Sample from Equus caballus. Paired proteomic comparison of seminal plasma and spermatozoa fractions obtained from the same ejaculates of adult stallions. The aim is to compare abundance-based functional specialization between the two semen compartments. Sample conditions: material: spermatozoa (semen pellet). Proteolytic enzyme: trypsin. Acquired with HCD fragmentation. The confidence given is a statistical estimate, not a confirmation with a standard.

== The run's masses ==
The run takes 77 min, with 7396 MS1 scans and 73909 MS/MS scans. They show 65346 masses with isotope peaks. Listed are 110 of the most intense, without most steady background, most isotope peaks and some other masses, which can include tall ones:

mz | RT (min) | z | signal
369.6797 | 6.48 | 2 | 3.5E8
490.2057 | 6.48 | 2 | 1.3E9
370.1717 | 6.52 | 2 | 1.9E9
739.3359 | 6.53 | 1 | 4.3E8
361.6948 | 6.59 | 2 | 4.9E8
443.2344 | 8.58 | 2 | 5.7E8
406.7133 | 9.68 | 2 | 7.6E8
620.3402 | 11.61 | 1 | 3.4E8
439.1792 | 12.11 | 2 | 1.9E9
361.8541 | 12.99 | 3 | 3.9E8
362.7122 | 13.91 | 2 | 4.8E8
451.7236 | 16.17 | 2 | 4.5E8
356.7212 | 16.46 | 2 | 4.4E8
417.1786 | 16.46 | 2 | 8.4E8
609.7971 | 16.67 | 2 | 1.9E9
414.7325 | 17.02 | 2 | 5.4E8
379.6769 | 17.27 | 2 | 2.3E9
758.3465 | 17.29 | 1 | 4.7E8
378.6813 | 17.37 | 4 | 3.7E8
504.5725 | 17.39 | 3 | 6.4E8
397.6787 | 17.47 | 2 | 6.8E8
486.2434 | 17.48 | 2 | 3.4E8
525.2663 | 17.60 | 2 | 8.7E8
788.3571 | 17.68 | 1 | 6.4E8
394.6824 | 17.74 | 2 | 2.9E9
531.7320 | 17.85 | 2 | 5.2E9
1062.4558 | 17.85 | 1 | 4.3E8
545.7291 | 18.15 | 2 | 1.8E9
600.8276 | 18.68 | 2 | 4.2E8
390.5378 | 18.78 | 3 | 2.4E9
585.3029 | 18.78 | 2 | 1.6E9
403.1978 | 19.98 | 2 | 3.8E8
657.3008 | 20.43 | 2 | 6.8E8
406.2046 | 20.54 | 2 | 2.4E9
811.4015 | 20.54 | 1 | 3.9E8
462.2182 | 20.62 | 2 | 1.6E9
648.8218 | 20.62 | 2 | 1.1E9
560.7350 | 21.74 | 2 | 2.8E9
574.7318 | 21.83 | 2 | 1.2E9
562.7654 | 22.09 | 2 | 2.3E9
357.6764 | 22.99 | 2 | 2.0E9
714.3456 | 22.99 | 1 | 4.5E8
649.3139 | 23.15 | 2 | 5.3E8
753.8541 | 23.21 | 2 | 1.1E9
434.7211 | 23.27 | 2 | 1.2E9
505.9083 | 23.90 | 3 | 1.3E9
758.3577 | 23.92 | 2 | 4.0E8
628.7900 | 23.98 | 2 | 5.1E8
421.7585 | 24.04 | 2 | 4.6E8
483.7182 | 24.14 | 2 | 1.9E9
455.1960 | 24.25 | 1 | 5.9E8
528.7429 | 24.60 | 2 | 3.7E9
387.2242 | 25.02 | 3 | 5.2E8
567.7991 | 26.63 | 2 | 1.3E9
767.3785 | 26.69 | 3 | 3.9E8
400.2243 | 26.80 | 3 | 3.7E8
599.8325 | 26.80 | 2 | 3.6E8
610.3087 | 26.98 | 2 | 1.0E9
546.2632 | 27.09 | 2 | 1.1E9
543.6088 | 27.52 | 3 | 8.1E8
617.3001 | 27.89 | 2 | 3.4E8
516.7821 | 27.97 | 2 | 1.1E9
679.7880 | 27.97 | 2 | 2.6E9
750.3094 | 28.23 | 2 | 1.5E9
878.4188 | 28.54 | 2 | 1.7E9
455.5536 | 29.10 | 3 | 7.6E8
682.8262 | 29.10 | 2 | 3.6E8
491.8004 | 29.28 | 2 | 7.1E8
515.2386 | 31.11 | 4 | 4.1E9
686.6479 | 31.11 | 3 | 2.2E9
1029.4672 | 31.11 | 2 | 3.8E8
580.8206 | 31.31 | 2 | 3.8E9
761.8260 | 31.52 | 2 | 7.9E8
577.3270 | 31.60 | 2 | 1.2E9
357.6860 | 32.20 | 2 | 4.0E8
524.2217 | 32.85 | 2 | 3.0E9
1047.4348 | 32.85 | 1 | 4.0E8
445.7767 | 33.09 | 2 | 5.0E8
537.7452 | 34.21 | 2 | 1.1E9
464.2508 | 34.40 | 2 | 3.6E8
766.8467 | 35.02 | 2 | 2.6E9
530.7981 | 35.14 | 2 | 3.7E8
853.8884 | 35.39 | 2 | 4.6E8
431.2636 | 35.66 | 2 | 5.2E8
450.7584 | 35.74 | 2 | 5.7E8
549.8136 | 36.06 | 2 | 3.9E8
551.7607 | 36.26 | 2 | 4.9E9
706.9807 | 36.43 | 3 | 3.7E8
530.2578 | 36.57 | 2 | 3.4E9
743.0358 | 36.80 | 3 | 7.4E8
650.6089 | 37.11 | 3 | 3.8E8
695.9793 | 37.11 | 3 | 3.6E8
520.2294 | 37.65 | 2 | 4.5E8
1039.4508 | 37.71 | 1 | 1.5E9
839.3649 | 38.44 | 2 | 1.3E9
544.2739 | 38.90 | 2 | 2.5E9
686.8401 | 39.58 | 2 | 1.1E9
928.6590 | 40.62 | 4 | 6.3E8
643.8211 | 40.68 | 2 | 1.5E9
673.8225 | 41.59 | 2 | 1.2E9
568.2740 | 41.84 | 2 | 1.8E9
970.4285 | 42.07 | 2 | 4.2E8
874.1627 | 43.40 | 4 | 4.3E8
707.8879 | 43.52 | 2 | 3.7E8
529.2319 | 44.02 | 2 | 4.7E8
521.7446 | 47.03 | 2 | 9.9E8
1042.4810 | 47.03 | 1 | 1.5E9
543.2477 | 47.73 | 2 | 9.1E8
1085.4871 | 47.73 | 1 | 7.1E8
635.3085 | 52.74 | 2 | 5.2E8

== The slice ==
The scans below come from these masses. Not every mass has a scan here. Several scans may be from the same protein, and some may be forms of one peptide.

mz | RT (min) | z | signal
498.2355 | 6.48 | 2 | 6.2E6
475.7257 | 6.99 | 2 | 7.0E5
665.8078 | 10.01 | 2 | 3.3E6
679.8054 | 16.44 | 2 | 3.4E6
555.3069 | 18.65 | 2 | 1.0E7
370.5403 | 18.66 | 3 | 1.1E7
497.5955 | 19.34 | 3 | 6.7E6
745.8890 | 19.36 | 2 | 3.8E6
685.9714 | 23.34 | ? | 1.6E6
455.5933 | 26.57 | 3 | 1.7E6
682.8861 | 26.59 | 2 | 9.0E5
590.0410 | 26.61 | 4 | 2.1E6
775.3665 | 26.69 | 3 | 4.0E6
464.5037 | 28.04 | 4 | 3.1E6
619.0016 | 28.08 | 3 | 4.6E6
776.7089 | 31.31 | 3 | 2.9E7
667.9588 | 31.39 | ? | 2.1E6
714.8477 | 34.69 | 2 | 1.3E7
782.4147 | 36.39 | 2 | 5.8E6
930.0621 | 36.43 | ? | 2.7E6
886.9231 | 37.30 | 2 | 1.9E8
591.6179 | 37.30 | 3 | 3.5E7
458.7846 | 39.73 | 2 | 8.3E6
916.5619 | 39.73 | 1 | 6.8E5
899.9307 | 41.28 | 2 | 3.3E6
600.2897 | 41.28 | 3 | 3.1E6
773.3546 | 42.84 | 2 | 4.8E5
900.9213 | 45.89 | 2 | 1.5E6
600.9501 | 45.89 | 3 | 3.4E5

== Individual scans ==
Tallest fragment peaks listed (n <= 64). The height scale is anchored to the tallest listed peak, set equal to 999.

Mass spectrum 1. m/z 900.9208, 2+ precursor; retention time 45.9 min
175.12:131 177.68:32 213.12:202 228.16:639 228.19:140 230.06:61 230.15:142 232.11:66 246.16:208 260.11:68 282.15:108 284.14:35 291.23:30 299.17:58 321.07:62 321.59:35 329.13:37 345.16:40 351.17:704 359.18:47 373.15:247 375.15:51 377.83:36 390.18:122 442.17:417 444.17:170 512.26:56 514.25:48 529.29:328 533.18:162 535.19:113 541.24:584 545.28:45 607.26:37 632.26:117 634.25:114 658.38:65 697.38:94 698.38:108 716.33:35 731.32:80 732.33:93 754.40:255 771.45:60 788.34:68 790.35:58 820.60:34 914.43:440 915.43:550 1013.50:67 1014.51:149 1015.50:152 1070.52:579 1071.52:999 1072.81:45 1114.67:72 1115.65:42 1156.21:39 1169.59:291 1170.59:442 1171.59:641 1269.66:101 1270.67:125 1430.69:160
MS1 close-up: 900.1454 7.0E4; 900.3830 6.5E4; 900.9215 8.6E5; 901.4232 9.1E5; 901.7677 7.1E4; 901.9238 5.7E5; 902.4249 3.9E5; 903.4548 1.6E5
Assigned peaks: 175.12 = y1; 213.12 = b2; 246.16 = y2; 345.16 = a3; 359.18 = internal-C(+57.02)VV; 373.15 = b3; 512.26 = y4-NH3; 529.29 = y4; 533.18 = b4; 632.26 = b5; 697.38 = y6; 731.32 = b6; 754.40 = y7; 788.34 = b7; 914.43 = y8; 1013.50 = y9; 1070.52 = y10; 1169.59 = y11
Best match: (+27.99)-LAC(+57.02)C(+57.02)VVGVC(+57.02)GPAPWAR
Probability: 85%
Alternative assignments: something unlisted - 15%
Protein: Superoxide dismutase [Cu-Zn] (SOD3, A0A9L0SUY6)

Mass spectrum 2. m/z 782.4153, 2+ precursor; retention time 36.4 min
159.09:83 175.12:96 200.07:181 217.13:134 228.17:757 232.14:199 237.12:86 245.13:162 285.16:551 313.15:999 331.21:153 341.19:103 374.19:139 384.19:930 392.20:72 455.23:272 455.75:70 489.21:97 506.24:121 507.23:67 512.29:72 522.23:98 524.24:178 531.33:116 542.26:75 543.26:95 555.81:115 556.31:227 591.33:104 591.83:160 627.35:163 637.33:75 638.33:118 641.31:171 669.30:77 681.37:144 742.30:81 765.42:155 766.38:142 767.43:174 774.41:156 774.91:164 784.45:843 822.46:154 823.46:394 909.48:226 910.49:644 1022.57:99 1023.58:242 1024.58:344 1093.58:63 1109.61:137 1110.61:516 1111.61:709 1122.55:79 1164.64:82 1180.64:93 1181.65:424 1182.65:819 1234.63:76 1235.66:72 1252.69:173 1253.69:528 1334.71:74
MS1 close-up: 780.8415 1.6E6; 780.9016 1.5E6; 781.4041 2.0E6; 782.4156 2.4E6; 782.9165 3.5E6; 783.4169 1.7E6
Assigned peaks: 175.12 = y1; 200.07 = b2; 232.14 = y2; 285.16 = a3; 313.15 = b3; 331.21 = y3; 384.19 = b4; 455.23 = b5; 524.24 = b6-H2O; 531.33 = y5; 542.26 = b6; 591.33 = internal-PHSIVG; 637.33 = b7-H2O; 822.46 = y8; 909.48 = y9; 1022.57 = y10; 1109.61 = y11; 1180.64 = y12
Best match: (+27.99)-GNLAASLSGPHSIVGR
Probability: 85%
Alternative assignments: something unlisted - 15%
Protein: Superoxide dismutase [Cu-Zn] (SOD3, A0A9L0SUY6)

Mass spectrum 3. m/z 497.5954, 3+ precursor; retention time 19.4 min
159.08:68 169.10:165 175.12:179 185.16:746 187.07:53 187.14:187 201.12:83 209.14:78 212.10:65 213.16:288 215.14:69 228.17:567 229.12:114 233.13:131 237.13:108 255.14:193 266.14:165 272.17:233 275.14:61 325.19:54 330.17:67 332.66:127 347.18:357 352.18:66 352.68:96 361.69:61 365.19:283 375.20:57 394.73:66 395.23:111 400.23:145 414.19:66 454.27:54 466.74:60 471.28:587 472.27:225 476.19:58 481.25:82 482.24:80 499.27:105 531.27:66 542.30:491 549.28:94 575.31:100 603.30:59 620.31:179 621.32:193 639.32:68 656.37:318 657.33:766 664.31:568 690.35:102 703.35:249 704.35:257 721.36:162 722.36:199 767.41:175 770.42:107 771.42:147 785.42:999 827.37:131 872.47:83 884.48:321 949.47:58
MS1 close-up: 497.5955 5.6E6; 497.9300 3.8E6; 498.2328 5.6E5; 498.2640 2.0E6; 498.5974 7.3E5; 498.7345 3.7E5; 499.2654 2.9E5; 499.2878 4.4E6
Assigned peaks: 175.12 = y1; 209.14 = a2; 237.13 = b2; 255.14 = y2-NH3; 266.14 = b5-H2O^2; 272.17 = y2; 275.14 = b5^2; 325.19 = internal-VQP; 330.17 = internal-TLD; 347.18 = b3-H2O; 352.18 = b7-H2O^2; 365.19 = b3; 400.23 = y3; 531.27 = b5-H2O; 542.30 = y5; 549.28 = b5; 620.31 = b6; 639.32 = y6-H2O; 657.33 = y6; 703.35 = b7-H2O; 721.36 = b7; 770.42 = y7; 949.47 = b9
Best match: HVQPSATLDAAQPR
Probability: 99%
Alternative assignments: none
Protein: Superoxide dismutase [Cu-Zn] (SOD3, A0A9L0SUY6)

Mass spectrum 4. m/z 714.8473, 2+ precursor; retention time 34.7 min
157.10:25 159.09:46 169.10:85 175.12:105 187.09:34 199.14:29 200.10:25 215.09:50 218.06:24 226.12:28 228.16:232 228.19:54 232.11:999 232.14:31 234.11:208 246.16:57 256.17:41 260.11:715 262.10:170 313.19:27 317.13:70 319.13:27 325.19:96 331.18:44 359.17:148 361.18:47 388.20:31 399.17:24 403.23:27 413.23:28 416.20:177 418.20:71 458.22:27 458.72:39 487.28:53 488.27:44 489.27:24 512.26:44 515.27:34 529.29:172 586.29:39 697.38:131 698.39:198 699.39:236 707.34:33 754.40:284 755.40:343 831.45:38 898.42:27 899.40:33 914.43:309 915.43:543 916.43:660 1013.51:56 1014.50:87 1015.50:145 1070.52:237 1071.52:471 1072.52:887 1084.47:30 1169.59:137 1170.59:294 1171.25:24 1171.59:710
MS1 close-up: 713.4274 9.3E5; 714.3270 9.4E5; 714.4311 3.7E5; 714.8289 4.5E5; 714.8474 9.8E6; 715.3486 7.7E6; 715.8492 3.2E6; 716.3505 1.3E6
Against scan 1, the neutral mass is about 372.15 Da lighter. Recurring here: scan 1's y2, y4, y6, y7, y8, y9, y10 and y11. Moved by the same mass: that scan's b5 to 260.11 (b2 here), b6 to 359.17 (b3 here), b7 to 416.20 (b4 here).
Assigned peaks: 159.09 = W immonium; 175.12 = y1; 226.12 = internal-GPA; 232.11 = a2; 246.16 = y2; 256.17 = internal-VVG; 260.11 = b2; 317.13 = internal-GVC(+57.02); 331.18 = a3; 359.17 = b3; 388.20 = a4; 416.20 = b4; 512.26 = y4-NH3; 515.27 = b5; 529.29 = y4; 697.38 = y6; 754.40 = y7; 914.43 = y8; 1013.51 = y9; 1070.52 = y10; 1169.59 = y11
Best match: C(+57.02)VVGVC(+57.02)GPAPWAR
Probability: 99%
Alternative assignments: none
Protein: Superoxide dismutase [Cu-Zn] (SOD3, A0A9L0SUY6)

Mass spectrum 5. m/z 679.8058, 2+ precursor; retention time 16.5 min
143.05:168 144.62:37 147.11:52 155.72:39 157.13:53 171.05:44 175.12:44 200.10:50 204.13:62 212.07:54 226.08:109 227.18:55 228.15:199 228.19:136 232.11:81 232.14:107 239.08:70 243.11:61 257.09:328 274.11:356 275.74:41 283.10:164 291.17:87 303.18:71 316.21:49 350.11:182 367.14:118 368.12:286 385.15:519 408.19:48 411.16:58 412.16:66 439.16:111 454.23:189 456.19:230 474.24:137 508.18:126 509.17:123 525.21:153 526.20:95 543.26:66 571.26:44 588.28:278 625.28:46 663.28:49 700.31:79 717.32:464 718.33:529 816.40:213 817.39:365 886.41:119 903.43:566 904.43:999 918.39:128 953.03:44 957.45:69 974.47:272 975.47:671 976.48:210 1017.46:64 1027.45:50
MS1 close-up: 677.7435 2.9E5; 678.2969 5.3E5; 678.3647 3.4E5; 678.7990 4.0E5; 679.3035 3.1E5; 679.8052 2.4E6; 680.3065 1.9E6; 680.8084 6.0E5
Assigned peaks: 143.05 = b2; 175.12 = y1; 200.10 = internal-QA; 232.14 = y2; 239.08 = b3-H2O; 243.11 = internal-NQ; 257.09 = b3; 303.18 = y3; 367.14 = b4-H2O; 368.12 = b4-NH3; 385.15 = b4; 439.16 = b5-NH3; 456.19 = b5; 474.24 = y5; 525.21 = b6-H2O; 571.26 = y6-NH3; 588.28 = y6; 700.31 = y7-NH3; 717.32 = y7; 816.40 = y8; 903.43 = y9; 957.45 = y10-NH3; 974.47 = y10
Best match: (+27.99)-GGNQASVENGNAGR
Probability: 70%
Alternative assignments: something unlisted - 30%
Protein: Superoxide dismutase [Cu-Zn] (SOD3, A0A9L0SUY6), if the peptide is right

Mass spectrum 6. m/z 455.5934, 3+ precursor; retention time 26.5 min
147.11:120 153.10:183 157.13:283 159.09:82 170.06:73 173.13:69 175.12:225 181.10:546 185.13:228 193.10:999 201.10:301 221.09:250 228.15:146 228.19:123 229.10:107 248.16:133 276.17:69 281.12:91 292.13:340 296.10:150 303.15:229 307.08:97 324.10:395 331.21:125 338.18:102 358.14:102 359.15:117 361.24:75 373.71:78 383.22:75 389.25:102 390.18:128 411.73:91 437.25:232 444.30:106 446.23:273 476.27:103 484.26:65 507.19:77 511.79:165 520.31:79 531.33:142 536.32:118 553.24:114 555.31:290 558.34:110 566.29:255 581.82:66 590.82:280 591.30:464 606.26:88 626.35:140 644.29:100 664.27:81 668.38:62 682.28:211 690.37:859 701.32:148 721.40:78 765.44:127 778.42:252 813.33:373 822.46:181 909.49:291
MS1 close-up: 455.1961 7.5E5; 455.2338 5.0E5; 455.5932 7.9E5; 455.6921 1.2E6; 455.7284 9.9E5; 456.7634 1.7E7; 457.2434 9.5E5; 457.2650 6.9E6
Compared with scan 2, this peptide measures about 199.06 Da lighter. Shared peaks include that scan's y1, y3, y5, y8 and y9. Moved by the same mass: scan 2's b4 to 185.13 (b2 here).
Assigned peaks: 157.13 = a2; 175.12 = y1; 185.13 = b2; 331.21 = y3; 338.18 = internal-HSI; 383.22 = y7^2; 411.73 = y8^2; 437.25 = internal-HSIV; 444.30 = y4; 511.79 = y10^2; 531.33 = y5; 555.31 = y11^2; 581.82 = y12-H2O^2; 590.82 = y12^2; 626.35 = y13^2; 668.38 = y6; 765.44 = y7; 822.46 = y8; 909.49 = y9
Best match: LAASLSGPHSIVGR
Probability: 99%
Alternative assignments: none
Protein: Superoxide dismutase [Cu-Zn] (SOD3, A0A9L0SUY6)

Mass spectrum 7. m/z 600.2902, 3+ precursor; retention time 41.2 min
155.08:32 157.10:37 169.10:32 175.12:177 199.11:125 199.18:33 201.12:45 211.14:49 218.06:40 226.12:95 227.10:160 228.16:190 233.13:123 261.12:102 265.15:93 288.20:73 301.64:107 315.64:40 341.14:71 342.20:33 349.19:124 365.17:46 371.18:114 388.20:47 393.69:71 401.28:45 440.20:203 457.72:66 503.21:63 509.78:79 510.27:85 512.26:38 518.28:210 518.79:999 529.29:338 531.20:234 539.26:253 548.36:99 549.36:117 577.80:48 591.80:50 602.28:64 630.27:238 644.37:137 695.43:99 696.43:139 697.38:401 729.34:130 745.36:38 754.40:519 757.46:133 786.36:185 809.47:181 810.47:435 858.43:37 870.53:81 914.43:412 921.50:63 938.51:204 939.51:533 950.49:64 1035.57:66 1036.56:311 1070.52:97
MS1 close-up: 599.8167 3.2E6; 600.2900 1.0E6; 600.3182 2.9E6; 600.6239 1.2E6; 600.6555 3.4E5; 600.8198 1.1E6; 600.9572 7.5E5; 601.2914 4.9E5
Compared with scan 1, this peptide measures about 1.98 Da lighter. The peaks in common include scan 1's y1, y4, y6, y7, y8 and y10. Moved by the same mass: that scan's b2 to 211.14, b3 to 371.18, b4 to 531.20, b5 to 630.27, b6 to 729.34.
Assigned peaks: 175.12 = y1; 211.14 = b2; 226.12 = internal-GPA; 265.15 = y4^2; 349.19 = y6^2; 371.18 = b3; 457.72 = y8^2; 503.21 = a4; 512.26 = y4-NH3; 529.29 = y4; 531.20 = b4; 602.28 = a5; 630.27 = b5; 697.38 = y6; 729.34 = b6; 754.40 = y7; 786.36 = b7; 914.43 = y8; 1070.52 = y10
Best match: (+26.02)-LAC(+57.02)C(+57.02)VVGVC(+57.02)GPAPWAR
Probability: 85%
Alternative assignments: something unlisted - 15%
Protein: Superoxide dismutase [Cu-Zn] (SOD3, A0A9L0SUY6)

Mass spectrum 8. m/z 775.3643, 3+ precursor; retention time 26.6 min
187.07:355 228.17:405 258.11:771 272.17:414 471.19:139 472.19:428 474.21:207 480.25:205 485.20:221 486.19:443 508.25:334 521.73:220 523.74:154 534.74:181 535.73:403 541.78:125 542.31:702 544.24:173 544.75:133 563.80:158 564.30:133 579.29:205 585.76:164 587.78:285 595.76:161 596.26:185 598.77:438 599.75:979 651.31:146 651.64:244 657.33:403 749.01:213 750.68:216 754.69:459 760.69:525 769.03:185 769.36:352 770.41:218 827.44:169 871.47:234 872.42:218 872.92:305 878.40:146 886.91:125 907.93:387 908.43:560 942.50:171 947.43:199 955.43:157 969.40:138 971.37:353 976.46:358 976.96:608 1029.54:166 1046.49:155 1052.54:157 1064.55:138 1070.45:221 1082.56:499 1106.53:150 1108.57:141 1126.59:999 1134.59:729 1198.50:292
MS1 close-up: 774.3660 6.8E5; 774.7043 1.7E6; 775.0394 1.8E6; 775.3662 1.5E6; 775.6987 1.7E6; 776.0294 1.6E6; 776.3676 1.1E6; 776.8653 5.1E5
Assigned peaks: no ion series assigned
Best match: no confident match

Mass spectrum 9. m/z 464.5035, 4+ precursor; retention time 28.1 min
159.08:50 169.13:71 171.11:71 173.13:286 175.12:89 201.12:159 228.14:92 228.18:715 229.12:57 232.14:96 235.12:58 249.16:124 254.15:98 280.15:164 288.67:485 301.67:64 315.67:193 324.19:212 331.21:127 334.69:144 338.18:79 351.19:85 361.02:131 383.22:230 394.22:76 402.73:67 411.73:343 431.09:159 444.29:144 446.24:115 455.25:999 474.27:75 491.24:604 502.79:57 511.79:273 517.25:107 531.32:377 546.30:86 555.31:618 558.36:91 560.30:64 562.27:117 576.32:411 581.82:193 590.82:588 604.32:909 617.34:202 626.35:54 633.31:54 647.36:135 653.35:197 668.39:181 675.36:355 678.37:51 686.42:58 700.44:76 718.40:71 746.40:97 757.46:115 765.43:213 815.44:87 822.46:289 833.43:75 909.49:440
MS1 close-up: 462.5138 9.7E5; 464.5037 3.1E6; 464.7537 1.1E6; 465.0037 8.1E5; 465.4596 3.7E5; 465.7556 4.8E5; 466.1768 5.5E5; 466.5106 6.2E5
Against scan 6, the neutral mass is about 490.23 Da heavier. Shared peaks include scan 6's y7^2, y8, y8^2, y9, y10^2, y11^2, y12^2 and y13^2. Moved by the same mass: that scan's b2 to 675.36 (b6 here).
Assigned peaks: 159.08 = internal-AS; 173.13 = internal-SL-CO; 175.12 = y1; 201.12 = internal-SL; 232.14 = y2; 235.12 = internal-PH; 331.21 = y3; 334.69 = y6^2; 338.18 = b6^2; 383.22 = y7^2; 394.22 = y12^3; 402.73 = y8-H2O^2; 411.73 = y8^2; 444.29 = y4; 446.24 = y9-H2O^2; 455.25 = y9^2; 491.24 = b4; 502.79 = y10-H2O^2; 511.79 = y10^2; 531.32 = y5; 546.30 = y11-H2O^2; 555.31 = y11^2; 576.32 = a5; 581.82 = y12-H2O^2; 590.82 = y12^2; 604.32 = b5; 617.34 = y13-H2O^2; 626.35 = y13^2; 668.39 = y6; 675.36 = b6; 718.40 = a7; 746.40 = b7; 765.43 = y7; 822.46 = y8; 833.43 = b8; 909.49 = y9
Best match: YRGNLAASLSGPHSIVGR
Probability: 99%
Alternative assignments: none
Protein: Superoxide dismutase [Cu-Zn] (SOD3, A0A9L0SUY6)

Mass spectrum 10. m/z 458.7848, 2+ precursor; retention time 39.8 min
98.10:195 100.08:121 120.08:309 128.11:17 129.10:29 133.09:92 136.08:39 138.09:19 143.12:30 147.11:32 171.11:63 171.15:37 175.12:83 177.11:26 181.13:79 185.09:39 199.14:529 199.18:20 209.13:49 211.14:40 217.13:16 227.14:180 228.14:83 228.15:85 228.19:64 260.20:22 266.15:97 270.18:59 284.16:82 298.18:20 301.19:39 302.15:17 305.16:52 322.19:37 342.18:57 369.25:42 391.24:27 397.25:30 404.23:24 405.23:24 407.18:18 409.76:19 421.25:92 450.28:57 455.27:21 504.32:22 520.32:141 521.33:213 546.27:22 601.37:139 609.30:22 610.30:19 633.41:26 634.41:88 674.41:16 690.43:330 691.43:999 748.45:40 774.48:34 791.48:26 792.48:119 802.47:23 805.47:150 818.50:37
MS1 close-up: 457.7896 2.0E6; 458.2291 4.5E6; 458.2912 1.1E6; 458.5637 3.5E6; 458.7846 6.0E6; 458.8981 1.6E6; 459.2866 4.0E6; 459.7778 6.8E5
Assigned peaks: 98.10 = a1; 120.08 = F immonium; 143.12 = internal-GL-CO; 171.11 = internal-GL; 175.12 = y1; 199.14 = a2; 209.13 = b2-H2O; 227.14 = b2; 266.15 = b3-H2O; 270.18 = internal-GLV; 284.16 = b3; 305.16 = y2-NH3; 322.19 = y2; 369.25 = a4; 397.25 = b4; 404.23 = y3-NH3; 421.25 = y3; 520.32 = y4; 633.41 = y5; 690.43 = y6; 791.48 = y7
Best match: (+26.02)-VTGLVVFR
Probability: 90%
Alternative assignments: none
Protein: Superoxide dismutase [Cu-Zn] (SOD3, A0A9L0SUY6)

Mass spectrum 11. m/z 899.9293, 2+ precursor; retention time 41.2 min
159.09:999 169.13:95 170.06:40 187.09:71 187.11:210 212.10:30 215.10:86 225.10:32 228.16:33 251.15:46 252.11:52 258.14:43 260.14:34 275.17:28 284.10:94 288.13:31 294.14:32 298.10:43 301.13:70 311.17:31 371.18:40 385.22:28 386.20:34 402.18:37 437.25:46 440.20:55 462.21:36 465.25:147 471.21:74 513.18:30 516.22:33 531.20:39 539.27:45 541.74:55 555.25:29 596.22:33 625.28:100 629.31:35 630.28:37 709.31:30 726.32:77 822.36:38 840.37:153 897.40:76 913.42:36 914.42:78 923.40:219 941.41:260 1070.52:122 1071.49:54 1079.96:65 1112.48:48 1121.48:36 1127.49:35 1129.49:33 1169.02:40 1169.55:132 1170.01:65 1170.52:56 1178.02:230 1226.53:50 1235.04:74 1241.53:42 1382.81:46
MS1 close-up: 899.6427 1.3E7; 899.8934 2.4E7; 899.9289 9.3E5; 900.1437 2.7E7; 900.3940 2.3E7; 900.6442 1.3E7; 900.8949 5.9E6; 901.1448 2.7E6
Assigned peaks: 159.09 = W immonium; 371.18 = b3; 531.20 = b4; 630.28 = b5; 897.40 = y8-NH3; 914.42 = y8; 1070.52 = y10
Best match: (+26.02)-LAC(+57.02)C(+57.02)VVGVC(+57.02)GPAPWAR
Probability: 40%
Alternative assignments: something unlisted - 60%
Protein: Superoxide dismutase [Cu-Zn] (SOD3, A0A9L0SUY6), if the peptide is right

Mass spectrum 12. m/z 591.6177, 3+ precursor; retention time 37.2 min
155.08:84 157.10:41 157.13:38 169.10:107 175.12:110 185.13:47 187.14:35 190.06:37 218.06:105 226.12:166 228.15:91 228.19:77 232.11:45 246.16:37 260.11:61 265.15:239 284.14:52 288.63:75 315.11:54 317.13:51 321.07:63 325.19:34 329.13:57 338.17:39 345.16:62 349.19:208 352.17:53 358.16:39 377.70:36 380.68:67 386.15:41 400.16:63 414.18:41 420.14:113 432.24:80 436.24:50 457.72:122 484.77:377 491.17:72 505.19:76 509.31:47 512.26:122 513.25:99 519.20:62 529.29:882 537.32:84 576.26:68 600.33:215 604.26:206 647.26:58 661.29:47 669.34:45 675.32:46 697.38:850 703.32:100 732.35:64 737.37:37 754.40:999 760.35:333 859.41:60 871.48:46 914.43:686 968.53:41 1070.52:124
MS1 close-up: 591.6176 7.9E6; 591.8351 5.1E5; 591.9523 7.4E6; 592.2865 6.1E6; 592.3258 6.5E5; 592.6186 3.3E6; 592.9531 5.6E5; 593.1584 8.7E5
Against scan 7, this peptide measures about 26.02 Da lighter. Shared peaks include that scan's y4, y4^2, y6, y6^2, y7, y8, y8^2 and y10. Shifted by that mass: that scan's b2 to 185.13, b3 to 345.16, b4 to 505.19, b5 to 604.26, b6 to 703.32.
Assigned peaks: 155.08 = internal-GP; 157.10 = internal-VG; 157.13 = a2; 169.10 = internal-PA; 175.12 = y1; 185.13 = b2; 190.06 = internal-C(+57.02)G-CO; 218.06 = internal-C(+57.02)G; 226.12 = internal-GPA; 232.11 = internal-C(+57.02)V-CO; 246.16 = y2; 260.11 = internal-C(+57.02)V; 265.15 = y4^2; 284.14 = internal-PW; 315.11 = internal-C(+57.02)GP; 317.13 = internal-GVC(+57.02); 321.07 = internal-C(+57.02)C(+57.02); 345.16 = b3; 349.19 = y6^2; 377.70 = y7^2; 386.15 = internal-C(+57.02)GPA; 414.18 = internal-VC(+57.02)GP; 420.14 = internal-C(+57.02)C(+57.02)V; 432.24 = y3; 457.72 = y8^2; 491.17 = internal-AC(+57.02)C(+57.02)V; 505.19 = b4; 512.26 = y4-NH3; 519.20 = internal-C(+57.02)C(+57.02)VV; 529.29 = y4; 600.33 = y5; 604.26 = b5; 697.38 = y6; 703.32 = b6; 732.35 = a7; 737.37 = y7-NH3; 754.40 = y7; 760.35 = b7; 859.41 = b8; 914.43 = y8; 1070.52 = y10
Best match: LAC(+57.02)C(+57.02)VVGVC(+57.02)GPAPWAR
Probability: 99%
Alternative assignments: none
Protein: Superoxide dismutase [Cu-Zn] (SOD3, A0A9L0SUY6)

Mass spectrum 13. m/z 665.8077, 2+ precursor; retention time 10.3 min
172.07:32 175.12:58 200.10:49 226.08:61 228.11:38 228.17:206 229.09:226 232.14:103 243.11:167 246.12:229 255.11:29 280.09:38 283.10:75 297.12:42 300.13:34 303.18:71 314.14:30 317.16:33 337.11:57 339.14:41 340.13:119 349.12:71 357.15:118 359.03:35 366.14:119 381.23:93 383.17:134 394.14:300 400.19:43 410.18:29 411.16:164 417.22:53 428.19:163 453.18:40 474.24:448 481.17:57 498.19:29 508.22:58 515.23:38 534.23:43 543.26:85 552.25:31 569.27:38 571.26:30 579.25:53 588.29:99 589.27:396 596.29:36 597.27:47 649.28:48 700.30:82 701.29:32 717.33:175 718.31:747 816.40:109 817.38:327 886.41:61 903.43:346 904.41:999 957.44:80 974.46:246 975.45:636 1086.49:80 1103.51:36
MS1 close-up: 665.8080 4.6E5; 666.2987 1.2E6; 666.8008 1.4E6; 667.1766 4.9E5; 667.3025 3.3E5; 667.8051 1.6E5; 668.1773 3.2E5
Assigned peaks: 175.12 = y1; 229.09 = b3; 232.14 = y2; 243.11 = internal-GNA; 300.13 = internal-GNQ; 303.18 = y3; 314.14 = internal-NQA; 339.14 = b4-H2O; 340.13 = b4-NH3; 357.15 = b4; 400.19 = y4-NH3; 410.18 = b5-H2O; 411.16 = b5-NH3; 417.22 = y4; 428.19 = b5; 474.24 = y5; 498.19 = b6-NH3; 515.23 = b6; 571.26 = y6-NH3; 588.29 = y6; 596.29 = b7-H2O; 700.30 = y7-NH3; 717.33 = y7; 816.40 = y8; 886.41 = y9-NH3; 903.43 = y9; 957.44 = y10-NH3; 974.46 = y10
Best match: GGNQASVENGNAGR
Probability: 99%
Alternative assignments: none
Protein: Superoxide dismutase [Cu-Zn] (SOD3, A0A9L0SUY6)

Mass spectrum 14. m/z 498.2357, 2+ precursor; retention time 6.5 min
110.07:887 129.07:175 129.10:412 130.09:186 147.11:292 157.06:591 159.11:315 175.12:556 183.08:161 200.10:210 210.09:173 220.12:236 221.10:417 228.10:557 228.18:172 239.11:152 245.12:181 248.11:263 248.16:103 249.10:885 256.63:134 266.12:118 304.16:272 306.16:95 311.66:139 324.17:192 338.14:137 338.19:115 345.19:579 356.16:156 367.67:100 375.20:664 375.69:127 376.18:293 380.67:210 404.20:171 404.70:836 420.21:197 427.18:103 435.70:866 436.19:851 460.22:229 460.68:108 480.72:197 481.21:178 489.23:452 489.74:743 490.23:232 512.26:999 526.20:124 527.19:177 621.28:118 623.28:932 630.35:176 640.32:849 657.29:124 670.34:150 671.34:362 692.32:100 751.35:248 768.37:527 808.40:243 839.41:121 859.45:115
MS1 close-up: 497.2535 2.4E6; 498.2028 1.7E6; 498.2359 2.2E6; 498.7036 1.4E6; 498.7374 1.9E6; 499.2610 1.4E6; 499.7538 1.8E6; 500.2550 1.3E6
Assigned peaks: 110.07 = H immonium; 129.07 = a1; 157.06 = b1; 175.12 = y1; 200.10 = a2; 210.09 = b2-H2O; 228.10 = b2; 256.63 = y4^2; 266.12 = internal-QH; 304.16 = y2; 311.66 = y5-H2O^2; 356.16 = b3; 375.20 = y3; 375.69 = y6-H2O^2; 376.18 = y6-NH3^2; 420.21 = y7^2; 489.23 = prec-H2O^2; 512.26 = y4; 621.28 = b5; 640.32 = y5; 751.35 = y6-NH3; 768.37 = y6; 839.41 = y7
Best match: (+27.99)-QAQQHAER
Probability: 90%
Alternative assignments: none
Protein: Superoxide dismutase [Cu-Zn] (SOD3, A0A9L0SUY6)

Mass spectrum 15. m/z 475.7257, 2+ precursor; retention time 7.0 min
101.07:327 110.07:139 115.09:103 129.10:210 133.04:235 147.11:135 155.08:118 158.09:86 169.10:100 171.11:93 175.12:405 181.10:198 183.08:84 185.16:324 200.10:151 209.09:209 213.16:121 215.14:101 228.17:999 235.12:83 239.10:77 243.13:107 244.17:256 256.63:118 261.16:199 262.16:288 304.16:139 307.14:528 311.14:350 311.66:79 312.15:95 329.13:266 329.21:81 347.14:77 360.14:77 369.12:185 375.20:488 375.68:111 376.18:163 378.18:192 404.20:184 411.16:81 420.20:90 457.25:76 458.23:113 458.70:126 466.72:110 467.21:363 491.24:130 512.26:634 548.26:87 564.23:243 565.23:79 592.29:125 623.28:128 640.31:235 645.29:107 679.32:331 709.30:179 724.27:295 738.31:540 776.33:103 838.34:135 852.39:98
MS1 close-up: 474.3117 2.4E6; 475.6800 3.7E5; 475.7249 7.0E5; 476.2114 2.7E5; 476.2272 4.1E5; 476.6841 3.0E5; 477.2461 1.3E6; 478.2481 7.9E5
Against scan 14, this peptide measures about 45.02 Da lighter. The peaks in common include that scan's y1, y2, y3, y4, y4^2, y5 and y7^2. Moved by the same mass: scan 14's b2 to 183.08, b3 to 311.14.
Assigned peaks: 101.07 = Q immonium; 110.07 = H immonium; 155.08 = a2; 158.09 = y1-NH3; 175.12 = y1; 183.08 = b2; 256.63 = y4^2; 304.16 = y2; 311.14 = b3; 311.66 = y5-H2O^2; 312.15 = y5-NH3^2; 375.20 = y3; 375.68 = y6-H2O^2; 376.18 = y6-NH3^2; 420.20 = y7^2; 466.72 = prec-H2O^2; 467.21 = prec-NH3^2; 512.26 = y4; 623.28 = y5-NH3; 640.31 = y5; 776.33 = b7
Best match: (-17.03)-QAQQHAER
Probability: 99%
Alternative assignments: none
Protein: Superoxide dismutase [Cu-Zn] (SOD3, A0A9L0SUY6)

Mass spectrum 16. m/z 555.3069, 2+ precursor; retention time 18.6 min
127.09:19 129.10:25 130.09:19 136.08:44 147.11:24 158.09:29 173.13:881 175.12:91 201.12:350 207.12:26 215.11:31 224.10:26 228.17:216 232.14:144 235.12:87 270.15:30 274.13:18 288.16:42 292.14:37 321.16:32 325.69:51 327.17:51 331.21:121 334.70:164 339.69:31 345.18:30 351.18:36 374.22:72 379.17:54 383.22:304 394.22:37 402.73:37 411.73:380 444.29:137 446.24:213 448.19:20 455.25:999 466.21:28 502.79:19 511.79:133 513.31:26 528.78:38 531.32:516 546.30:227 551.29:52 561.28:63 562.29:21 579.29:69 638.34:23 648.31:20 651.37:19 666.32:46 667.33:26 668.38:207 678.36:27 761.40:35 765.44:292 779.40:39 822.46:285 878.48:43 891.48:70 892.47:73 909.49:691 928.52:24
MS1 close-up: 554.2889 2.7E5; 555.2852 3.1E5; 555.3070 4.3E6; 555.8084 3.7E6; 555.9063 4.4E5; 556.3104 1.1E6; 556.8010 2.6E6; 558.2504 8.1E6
Against scan 6, the neutral mass is about 255.16 Da lighter. Recurring here: that scan's y5, y6, y7, y7^2, y8, y8^2, y9 and y10^2.
Assigned peaks: 158.09 = y1-NH3; 173.13 = a2; 175.12 = y1; 201.12 = b2; 207.12 = internal-PH-CO; 215.11 = y2-NH3; 232.14 = y2; 235.12 = internal-PH; 270.15 = b3-H2O; 288.16 = b3; 292.14 = internal-GPH; 325.69 = y6-H2O^2; 327.17 = b4-H2O; 331.21 = y3; 334.70 = y6^2; 345.18 = b4; 374.22 = y7-H2O^2; 379.17 = internal-SGPH; 383.22 = y7^2; 402.73 = y8-H2O^2; 411.73 = y8^2; 444.29 = y4; 446.24 = y9-H2O^2; 455.25 = y9^2; 502.79 = y10-H2O^2; 511.79 = y10^2; 513.31 = y5-H2O; 531.32 = y5; 546.30 = prec-H2O^2; 551.29 = a6; 561.28 = b6-H2O; 579.29 = b6; 648.31 = b7-H2O; 666.32 = b7; 668.38 = y6; 761.40 = b8-H2O; 765.44 = y7; 779.40 = b8; 822.46 = y8; 878.48 = b9; 891.48 = y9-H2O; 909.49 = y9
Best match: SLSGPHSIVGR
Probability: 99%
Alternative assignments: none
Protein: Superoxide dismutase [Cu-Zn] (SOD3, A0A9L0SUY6)

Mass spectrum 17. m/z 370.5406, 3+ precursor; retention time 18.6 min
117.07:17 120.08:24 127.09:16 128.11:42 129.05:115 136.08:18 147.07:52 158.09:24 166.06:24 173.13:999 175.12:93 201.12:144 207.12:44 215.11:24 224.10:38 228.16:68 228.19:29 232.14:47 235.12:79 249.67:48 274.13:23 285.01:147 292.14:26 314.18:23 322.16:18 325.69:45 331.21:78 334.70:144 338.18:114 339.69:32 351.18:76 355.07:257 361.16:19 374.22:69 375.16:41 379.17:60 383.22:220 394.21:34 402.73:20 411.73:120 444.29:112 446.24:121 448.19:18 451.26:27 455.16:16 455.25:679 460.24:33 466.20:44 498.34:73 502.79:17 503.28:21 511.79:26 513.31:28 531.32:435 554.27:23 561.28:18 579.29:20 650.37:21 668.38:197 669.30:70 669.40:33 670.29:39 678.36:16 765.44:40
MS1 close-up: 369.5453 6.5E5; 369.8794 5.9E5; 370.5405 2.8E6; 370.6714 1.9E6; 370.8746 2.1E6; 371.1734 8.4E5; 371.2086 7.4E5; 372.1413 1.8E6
Same neutral mass as scan 16, at another charge and at about the same time. Recurring here: that scan's y5, y6, y6^2, y7, y7^2, y8^2, y9^2 and y10^2.
Assigned peaks: 158.09 = y1-NH3; 173.13 = a2; 175.12 = y1; 201.12 = b2; 207.12 = internal-PH-CO; 215.11 = y2-NH3; 232.14 = y2; 235.12 = internal-PH; 292.14 = internal-GPH; 314.18 = y3-NH3; 325.69 = y6-H2O^2; 331.21 = y3; 334.70 = y6^2; 338.18 = internal-HSI; 374.22 = y7-H2O^2; 379.17 = internal-SGPH; 383.22 = y7^2; 402.73 = y8-H2O^2; 411.73 = y8^2; 444.29 = y4; 446.24 = y9-H2O^2; 455.25 = y9^2; 502.79 = y10-H2O^2; 503.28 = y10-H2O^2 isotope; 511.79 = y10^2; 513.31 = y5-H2O; 531.32 = y5; 561.28 = b6-H2O; 579.29 = b6; 650.37 = y6-H2O; 668.38 = y6; 765.44 = y7
Best match: SLSGPHSIVGR
Probability: 99%
Alternative assignments: none
Protein: Superoxide dismutase [Cu-Zn] (SOD3, A0A9L0SUY6)

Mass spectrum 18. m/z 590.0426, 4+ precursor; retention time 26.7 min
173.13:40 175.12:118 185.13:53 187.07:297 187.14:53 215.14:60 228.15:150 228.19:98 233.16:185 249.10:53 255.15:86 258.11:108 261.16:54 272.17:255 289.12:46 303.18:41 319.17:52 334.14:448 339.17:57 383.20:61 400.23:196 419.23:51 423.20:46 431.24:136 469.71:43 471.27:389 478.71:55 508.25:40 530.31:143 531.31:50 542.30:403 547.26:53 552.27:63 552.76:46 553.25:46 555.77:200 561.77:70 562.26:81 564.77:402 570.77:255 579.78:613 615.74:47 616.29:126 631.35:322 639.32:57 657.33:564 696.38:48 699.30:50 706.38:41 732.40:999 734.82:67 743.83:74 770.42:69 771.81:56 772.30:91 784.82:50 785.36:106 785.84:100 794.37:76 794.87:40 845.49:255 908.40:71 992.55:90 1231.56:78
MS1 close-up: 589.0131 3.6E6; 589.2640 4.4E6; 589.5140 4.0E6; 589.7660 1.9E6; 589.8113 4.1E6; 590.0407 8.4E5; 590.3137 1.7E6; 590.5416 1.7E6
Compared with scan 3, this peptide measures about 866.38 Da heavier. Shared peaks include that scan's y1, y2, y3, y5, y6 and y7. Shifted by that mass: that scan's b3 to 1231.56 (b11 here).
Assigned peaks: 175.12 = y1; 187.07 = b2; 255.15 = y2-NH3; 258.11 = b3; 272.17 = y2; 383.20 = y3-NH3; 400.23 = y3; 471.27 = y4; 508.25 = b5; 542.30 = y5; 616.29 = b11^2; 639.32 = y6-H2O; 657.33 = y6; 770.42 = y7; 785.36 = b15-H2O^2; 785.84 = b15-NH3^2; 794.37 = b15^2; 1231.56 = b11
Best match: DAALHAAC(+57.02)H(+57.02)VQPSATLDAAQPR
Probability: 65%
Alternative assignments: DAALH(+57.02)AAC(+57.02)HVQPSATLDAAQPR - 5%; something unlisted - 30%
The peaks do not settle the modification site.
Protein: Superoxide dismutase [Cu-Zn] (SOD3, A0A9L0SUY6), if the peptide is right

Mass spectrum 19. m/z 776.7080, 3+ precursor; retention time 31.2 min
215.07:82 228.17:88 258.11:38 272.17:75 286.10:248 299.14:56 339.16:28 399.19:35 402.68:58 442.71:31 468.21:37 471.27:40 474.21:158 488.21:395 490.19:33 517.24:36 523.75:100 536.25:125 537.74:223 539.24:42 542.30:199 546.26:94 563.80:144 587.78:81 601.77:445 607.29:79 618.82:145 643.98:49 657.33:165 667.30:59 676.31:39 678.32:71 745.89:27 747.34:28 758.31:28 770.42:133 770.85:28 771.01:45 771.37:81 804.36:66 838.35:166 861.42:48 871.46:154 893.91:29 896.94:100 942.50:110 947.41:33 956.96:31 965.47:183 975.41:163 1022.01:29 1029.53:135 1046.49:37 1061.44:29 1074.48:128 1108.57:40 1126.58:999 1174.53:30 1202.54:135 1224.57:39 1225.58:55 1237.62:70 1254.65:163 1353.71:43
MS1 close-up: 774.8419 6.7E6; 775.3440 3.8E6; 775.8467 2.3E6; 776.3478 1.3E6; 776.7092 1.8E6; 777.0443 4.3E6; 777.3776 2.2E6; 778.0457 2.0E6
Relative to scan 3, this peptide measures about 837.34 Da heavier. Recurring here: scan 3's y2, y5, y6 and y7. Shifted by that mass: that scan's b2 to 1074.48 (b10 here), b3 to 1202.54 (b11 here).
Assigned peaks: 215.07 = b2; 258.11 = a3; 272.17 = y2; 286.10 = b3; 399.19 = b4; 471.27 = y4; 488.21 = b9^2; 536.25 = b5; 537.74 = b10^2; 542.30 = y5; 563.80 = y11^2; 601.77 = b11^2; 607.29 = b6; 618.82 = y12-H2O^2; 657.33 = y6; 678.32 = b7; 745.89 = y14^2; 770.42 = y7; 770.85 = b15-H2O^2; 838.35 = b8; 861.42 = y16^2; 871.46 = y8; 893.91 = b17^2; 896.94 = y17^2; 942.50 = y9; 947.41 = a9; 956.96 = y18-NH3^2; 965.47 = y18^2; 975.41 = b9; 1022.01 = y19^2; 1029.53 = y10; 1046.49 = a10; 1074.48 = b10; 1108.57 = y11-H2O; 1126.58 = y11; 1202.54 = b11; 1237.62 = y12-NH3; 1254.65 = y12; 1353.71 = y13
Best match: (+27.99)-DAALHAAC(+57.02)HVQPSATLDAAQPR
Probability: 85%
Alternative assignments: something unlisted - 15%
Protein: Superoxide dismutase [Cu-Zn] (SOD3, A0A9L0SUY6)

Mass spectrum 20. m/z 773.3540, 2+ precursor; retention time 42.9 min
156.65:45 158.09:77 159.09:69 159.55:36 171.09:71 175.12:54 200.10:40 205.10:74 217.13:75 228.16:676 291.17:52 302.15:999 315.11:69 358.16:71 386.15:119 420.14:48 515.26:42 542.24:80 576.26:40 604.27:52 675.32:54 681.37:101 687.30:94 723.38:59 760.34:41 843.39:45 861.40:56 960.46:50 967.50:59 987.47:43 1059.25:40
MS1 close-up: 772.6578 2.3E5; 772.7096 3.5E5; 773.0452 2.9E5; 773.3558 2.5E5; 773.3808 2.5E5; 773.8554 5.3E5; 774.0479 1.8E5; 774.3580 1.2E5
Against scan 12, this peptide measures about 227.14 Da lighter. The peaks in common include scan 12's b5 and b7. Moved by the same mass: scan 12's y3 to 205.10 (y1 here), y4 to 302.15 (y2 here), y8 to 687.30 (y6 here), y10 to 843.39 (y8 here).
Assigned peaks: 159.09 = W immonium; 205.10 = y1; 302.15 = y2; 315.11 = internal-C(+57.02)GP; 386.15 = internal-C(+57.02)GPA; 420.14 = internal-C(+57.02)C(+57.02)V; 604.27 = b5; 687.30 = y6; 760.34 = b7; 843.39 = y8
Best match: LAC(+57.02)C(+57.02)VVGVC(+57.02)GPAPW
Probability: 90%
Alternative assignments: none
Protein: Superoxide dismutase [Cu-Zn] (SOD3, A0A9L0SUY6)

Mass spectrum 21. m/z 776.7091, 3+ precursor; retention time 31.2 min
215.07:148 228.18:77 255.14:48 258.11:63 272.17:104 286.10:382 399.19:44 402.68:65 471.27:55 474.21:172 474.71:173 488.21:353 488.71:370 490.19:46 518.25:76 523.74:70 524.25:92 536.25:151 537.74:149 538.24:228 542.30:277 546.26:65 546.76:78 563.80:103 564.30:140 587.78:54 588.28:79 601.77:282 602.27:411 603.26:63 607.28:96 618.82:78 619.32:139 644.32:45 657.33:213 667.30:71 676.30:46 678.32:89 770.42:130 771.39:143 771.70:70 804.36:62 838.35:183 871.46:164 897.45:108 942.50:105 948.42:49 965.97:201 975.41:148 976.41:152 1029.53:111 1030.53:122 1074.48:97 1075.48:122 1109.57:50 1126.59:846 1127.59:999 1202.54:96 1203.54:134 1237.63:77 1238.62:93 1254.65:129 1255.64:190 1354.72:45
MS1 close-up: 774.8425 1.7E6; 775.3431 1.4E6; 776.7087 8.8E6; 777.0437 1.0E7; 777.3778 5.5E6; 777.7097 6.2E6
The same precursor as scan 19 and at about the same time. Shared peaks include scan 19's y6, y7, y8, y9, y10, y11, y11^2 and y12.
Assigned peaks: 215.07 = b2; 255.14 = y2-NH3; 258.11 = a3; 272.17 = y2; 286.10 = b3; 399.19 = b4; 471.27 = y4; 488.21 = b9^2; 488.71 = b9^2 isotope; 536.25 = b5; 537.74 = b10^2; 542.30 = y5; 563.80 = y11^2; 564.30 = y11^2 isotope; 601.77 = b11^2; 602.27 = b11^2 isotope; 607.28 = b6; 618.82 = y12-H2O^2; 657.33 = y6; 678.32 = b7; 770.42 = y7; 838.35 = b8; 871.46 = y8; 942.50 = y9; 975.41 = b9; 976.41 = b9 isotope; 1029.53 = y10; 1030.53 = y10 isotope; 1074.48 = b10; 1075.48 = b10 isotope; 1126.59 = y11; 1127.59 = y11 isotope; 1202.54 = b11; 1203.54 = b11 isotope; 1237.63 = y12-NH3; 1238.62 = y12-NH3 isotope; 1254.65 = y12; 1255.64 = y12 isotope
Best match: (+27.99)-DAALHAAC(+57.02)HVQPSATLDAAQPR
Probability: 85%
Alternative assignments: something unlisted - 15%
Protein: Superoxide dismutase [Cu-Zn] (SOD3, A0A9L0SUY6)

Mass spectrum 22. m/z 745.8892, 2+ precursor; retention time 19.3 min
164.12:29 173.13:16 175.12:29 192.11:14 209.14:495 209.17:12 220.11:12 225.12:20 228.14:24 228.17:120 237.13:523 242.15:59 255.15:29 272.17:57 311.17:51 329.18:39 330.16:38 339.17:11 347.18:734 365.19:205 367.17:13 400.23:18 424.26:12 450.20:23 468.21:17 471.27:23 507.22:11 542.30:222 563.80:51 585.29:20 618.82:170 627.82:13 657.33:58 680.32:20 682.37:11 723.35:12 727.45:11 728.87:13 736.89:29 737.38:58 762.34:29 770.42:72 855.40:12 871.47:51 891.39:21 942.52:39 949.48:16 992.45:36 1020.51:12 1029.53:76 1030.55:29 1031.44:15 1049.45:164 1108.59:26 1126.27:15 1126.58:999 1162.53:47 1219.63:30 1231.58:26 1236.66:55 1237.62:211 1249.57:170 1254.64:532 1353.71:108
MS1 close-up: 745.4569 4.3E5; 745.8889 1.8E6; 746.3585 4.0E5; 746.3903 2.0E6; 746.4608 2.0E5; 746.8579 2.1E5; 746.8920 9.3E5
The same neutral mass as scan 3, at another charge and at about the same time. The peaks in common include scan 3's b3, b9, y1, y2, y3, y5, y6 and y7.
Assigned peaks: 175.12 = y1; 209.14 = a2; 237.13 = b2; 255.15 = y2-NH3; 272.17 = y2; 347.18 = b3-H2O; 365.19 = b3; 400.23 = y3; 471.27 = y4; 542.30 = y5; 563.80 = y11^2; 585.29 = internal-PSATLD; 618.82 = y12-H2O^2; 627.82 = y12^2; 657.33 = y6; 736.89 = prec-H2O^2; 737.38 = prec-NH3^2; 770.42 = y7; 871.47 = y8; 949.48 = b9; 1020.51 = b10; 1029.53 = y10; 1126.58 = y11; 1237.62 = y12-NH3; 1254.64 = y12; 1353.71 = y13
Best match: HVQPSATLDAAQPR
Probability: 99%
Alternative assignments: none
Protein: Superoxide dismutase [Cu-Zn] (SOD3, A0A9L0SUY6)

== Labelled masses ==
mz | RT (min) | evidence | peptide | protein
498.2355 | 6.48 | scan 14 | (+27.99)-QAQQHAER | SOD3
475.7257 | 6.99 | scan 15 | (-17.03)-QAQQHAER | SOD3
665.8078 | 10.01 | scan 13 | GGNQASVENGNAGR | SOD3
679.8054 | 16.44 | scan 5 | (+27.99)-GGNQASVENGNAGR (uncertain) | SOD3, if the peptide is right
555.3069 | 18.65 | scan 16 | SLSGPHSIVGR | SOD3
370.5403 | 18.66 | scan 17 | SLSGPHSIVGR | SOD3
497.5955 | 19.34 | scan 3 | HVQPSATLDAAQPR | SOD3
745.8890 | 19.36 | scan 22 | HVQPSATLDAAQPR | SOD3
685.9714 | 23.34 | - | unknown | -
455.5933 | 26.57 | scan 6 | LAASLSGPHSIVGR | SOD3
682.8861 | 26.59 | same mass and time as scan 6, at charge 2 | LAASLSGPHSIVGR | SOD3
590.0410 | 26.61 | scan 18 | DAALHAAC(+57.02)H(+57.02)VQPSATLDAAQPR (uncertain) | SOD3, if the peptide is right
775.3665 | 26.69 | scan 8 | unknown | -
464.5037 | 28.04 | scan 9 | YRGNLAASLSGPHSIVGR | SOD3
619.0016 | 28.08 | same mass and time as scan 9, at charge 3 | YRGNLAASLSGPHSIVGR | SOD3
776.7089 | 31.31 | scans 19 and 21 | (+27.99)-DAALHAAC(+57.02)HVQPSATLDAAQPR | SOD3
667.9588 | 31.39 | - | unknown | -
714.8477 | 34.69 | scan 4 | C(+57.02)VVGVC(+57.02)GPAPWAR | SOD3
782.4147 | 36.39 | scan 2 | (+27.99)-GNLAASLSGPHSIVGR | SOD3
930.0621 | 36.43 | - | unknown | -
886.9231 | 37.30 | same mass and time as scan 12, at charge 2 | LAC(+57.02)C(+57.02)VVGVC(+57.02)GPAPWAR | SOD3
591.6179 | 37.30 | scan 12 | LAC(+57.02)C(+57.02)VVGVC(+57.02)GPAPWAR | SOD3
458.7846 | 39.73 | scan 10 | (+26.02)-VTGLVVFR | SOD3
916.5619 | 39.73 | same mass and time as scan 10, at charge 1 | (+26.02)-VTGLVVFR | SOD3
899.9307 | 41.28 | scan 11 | (+26.02)-LAC(+57.02)C(+57.02)VVGVC(+57.02)GPAPWAR (only a guess) | SOD3, if the peptide is right
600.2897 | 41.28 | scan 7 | (+26.02)-LAC(+57.02)C(+57.02)VVGVC(+57.02)GPAPWAR | SOD3
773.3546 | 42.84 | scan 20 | LAC(+57.02)C(+57.02)VVGVC(+57.02)GPAPW | SOD3
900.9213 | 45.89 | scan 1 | (+27.99)-LAC(+57.02)C(+57.02)VVGVC(+57.02)GPAPWAR | SOD3
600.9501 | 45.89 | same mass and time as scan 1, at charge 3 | (+27.99)-LAC(+57.02)C(+57.02)VVGVC(+57.02)GPAPWAR | SOD3

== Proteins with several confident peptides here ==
- Scans 1, 2, 3, 4, 6, 7, 9, 10, 12, 13, 14, 15, 16, 17, 19, 20, 21 and 22: 12 peptides of Superoxide dismutase [Cu-Zn] (SOD3, A0A9L0SUY6). These scans cover residues 112-141, 215-232, 246-259 and 261-284 of its 296 residues. Scans 5, 11 and 18 may belong here too.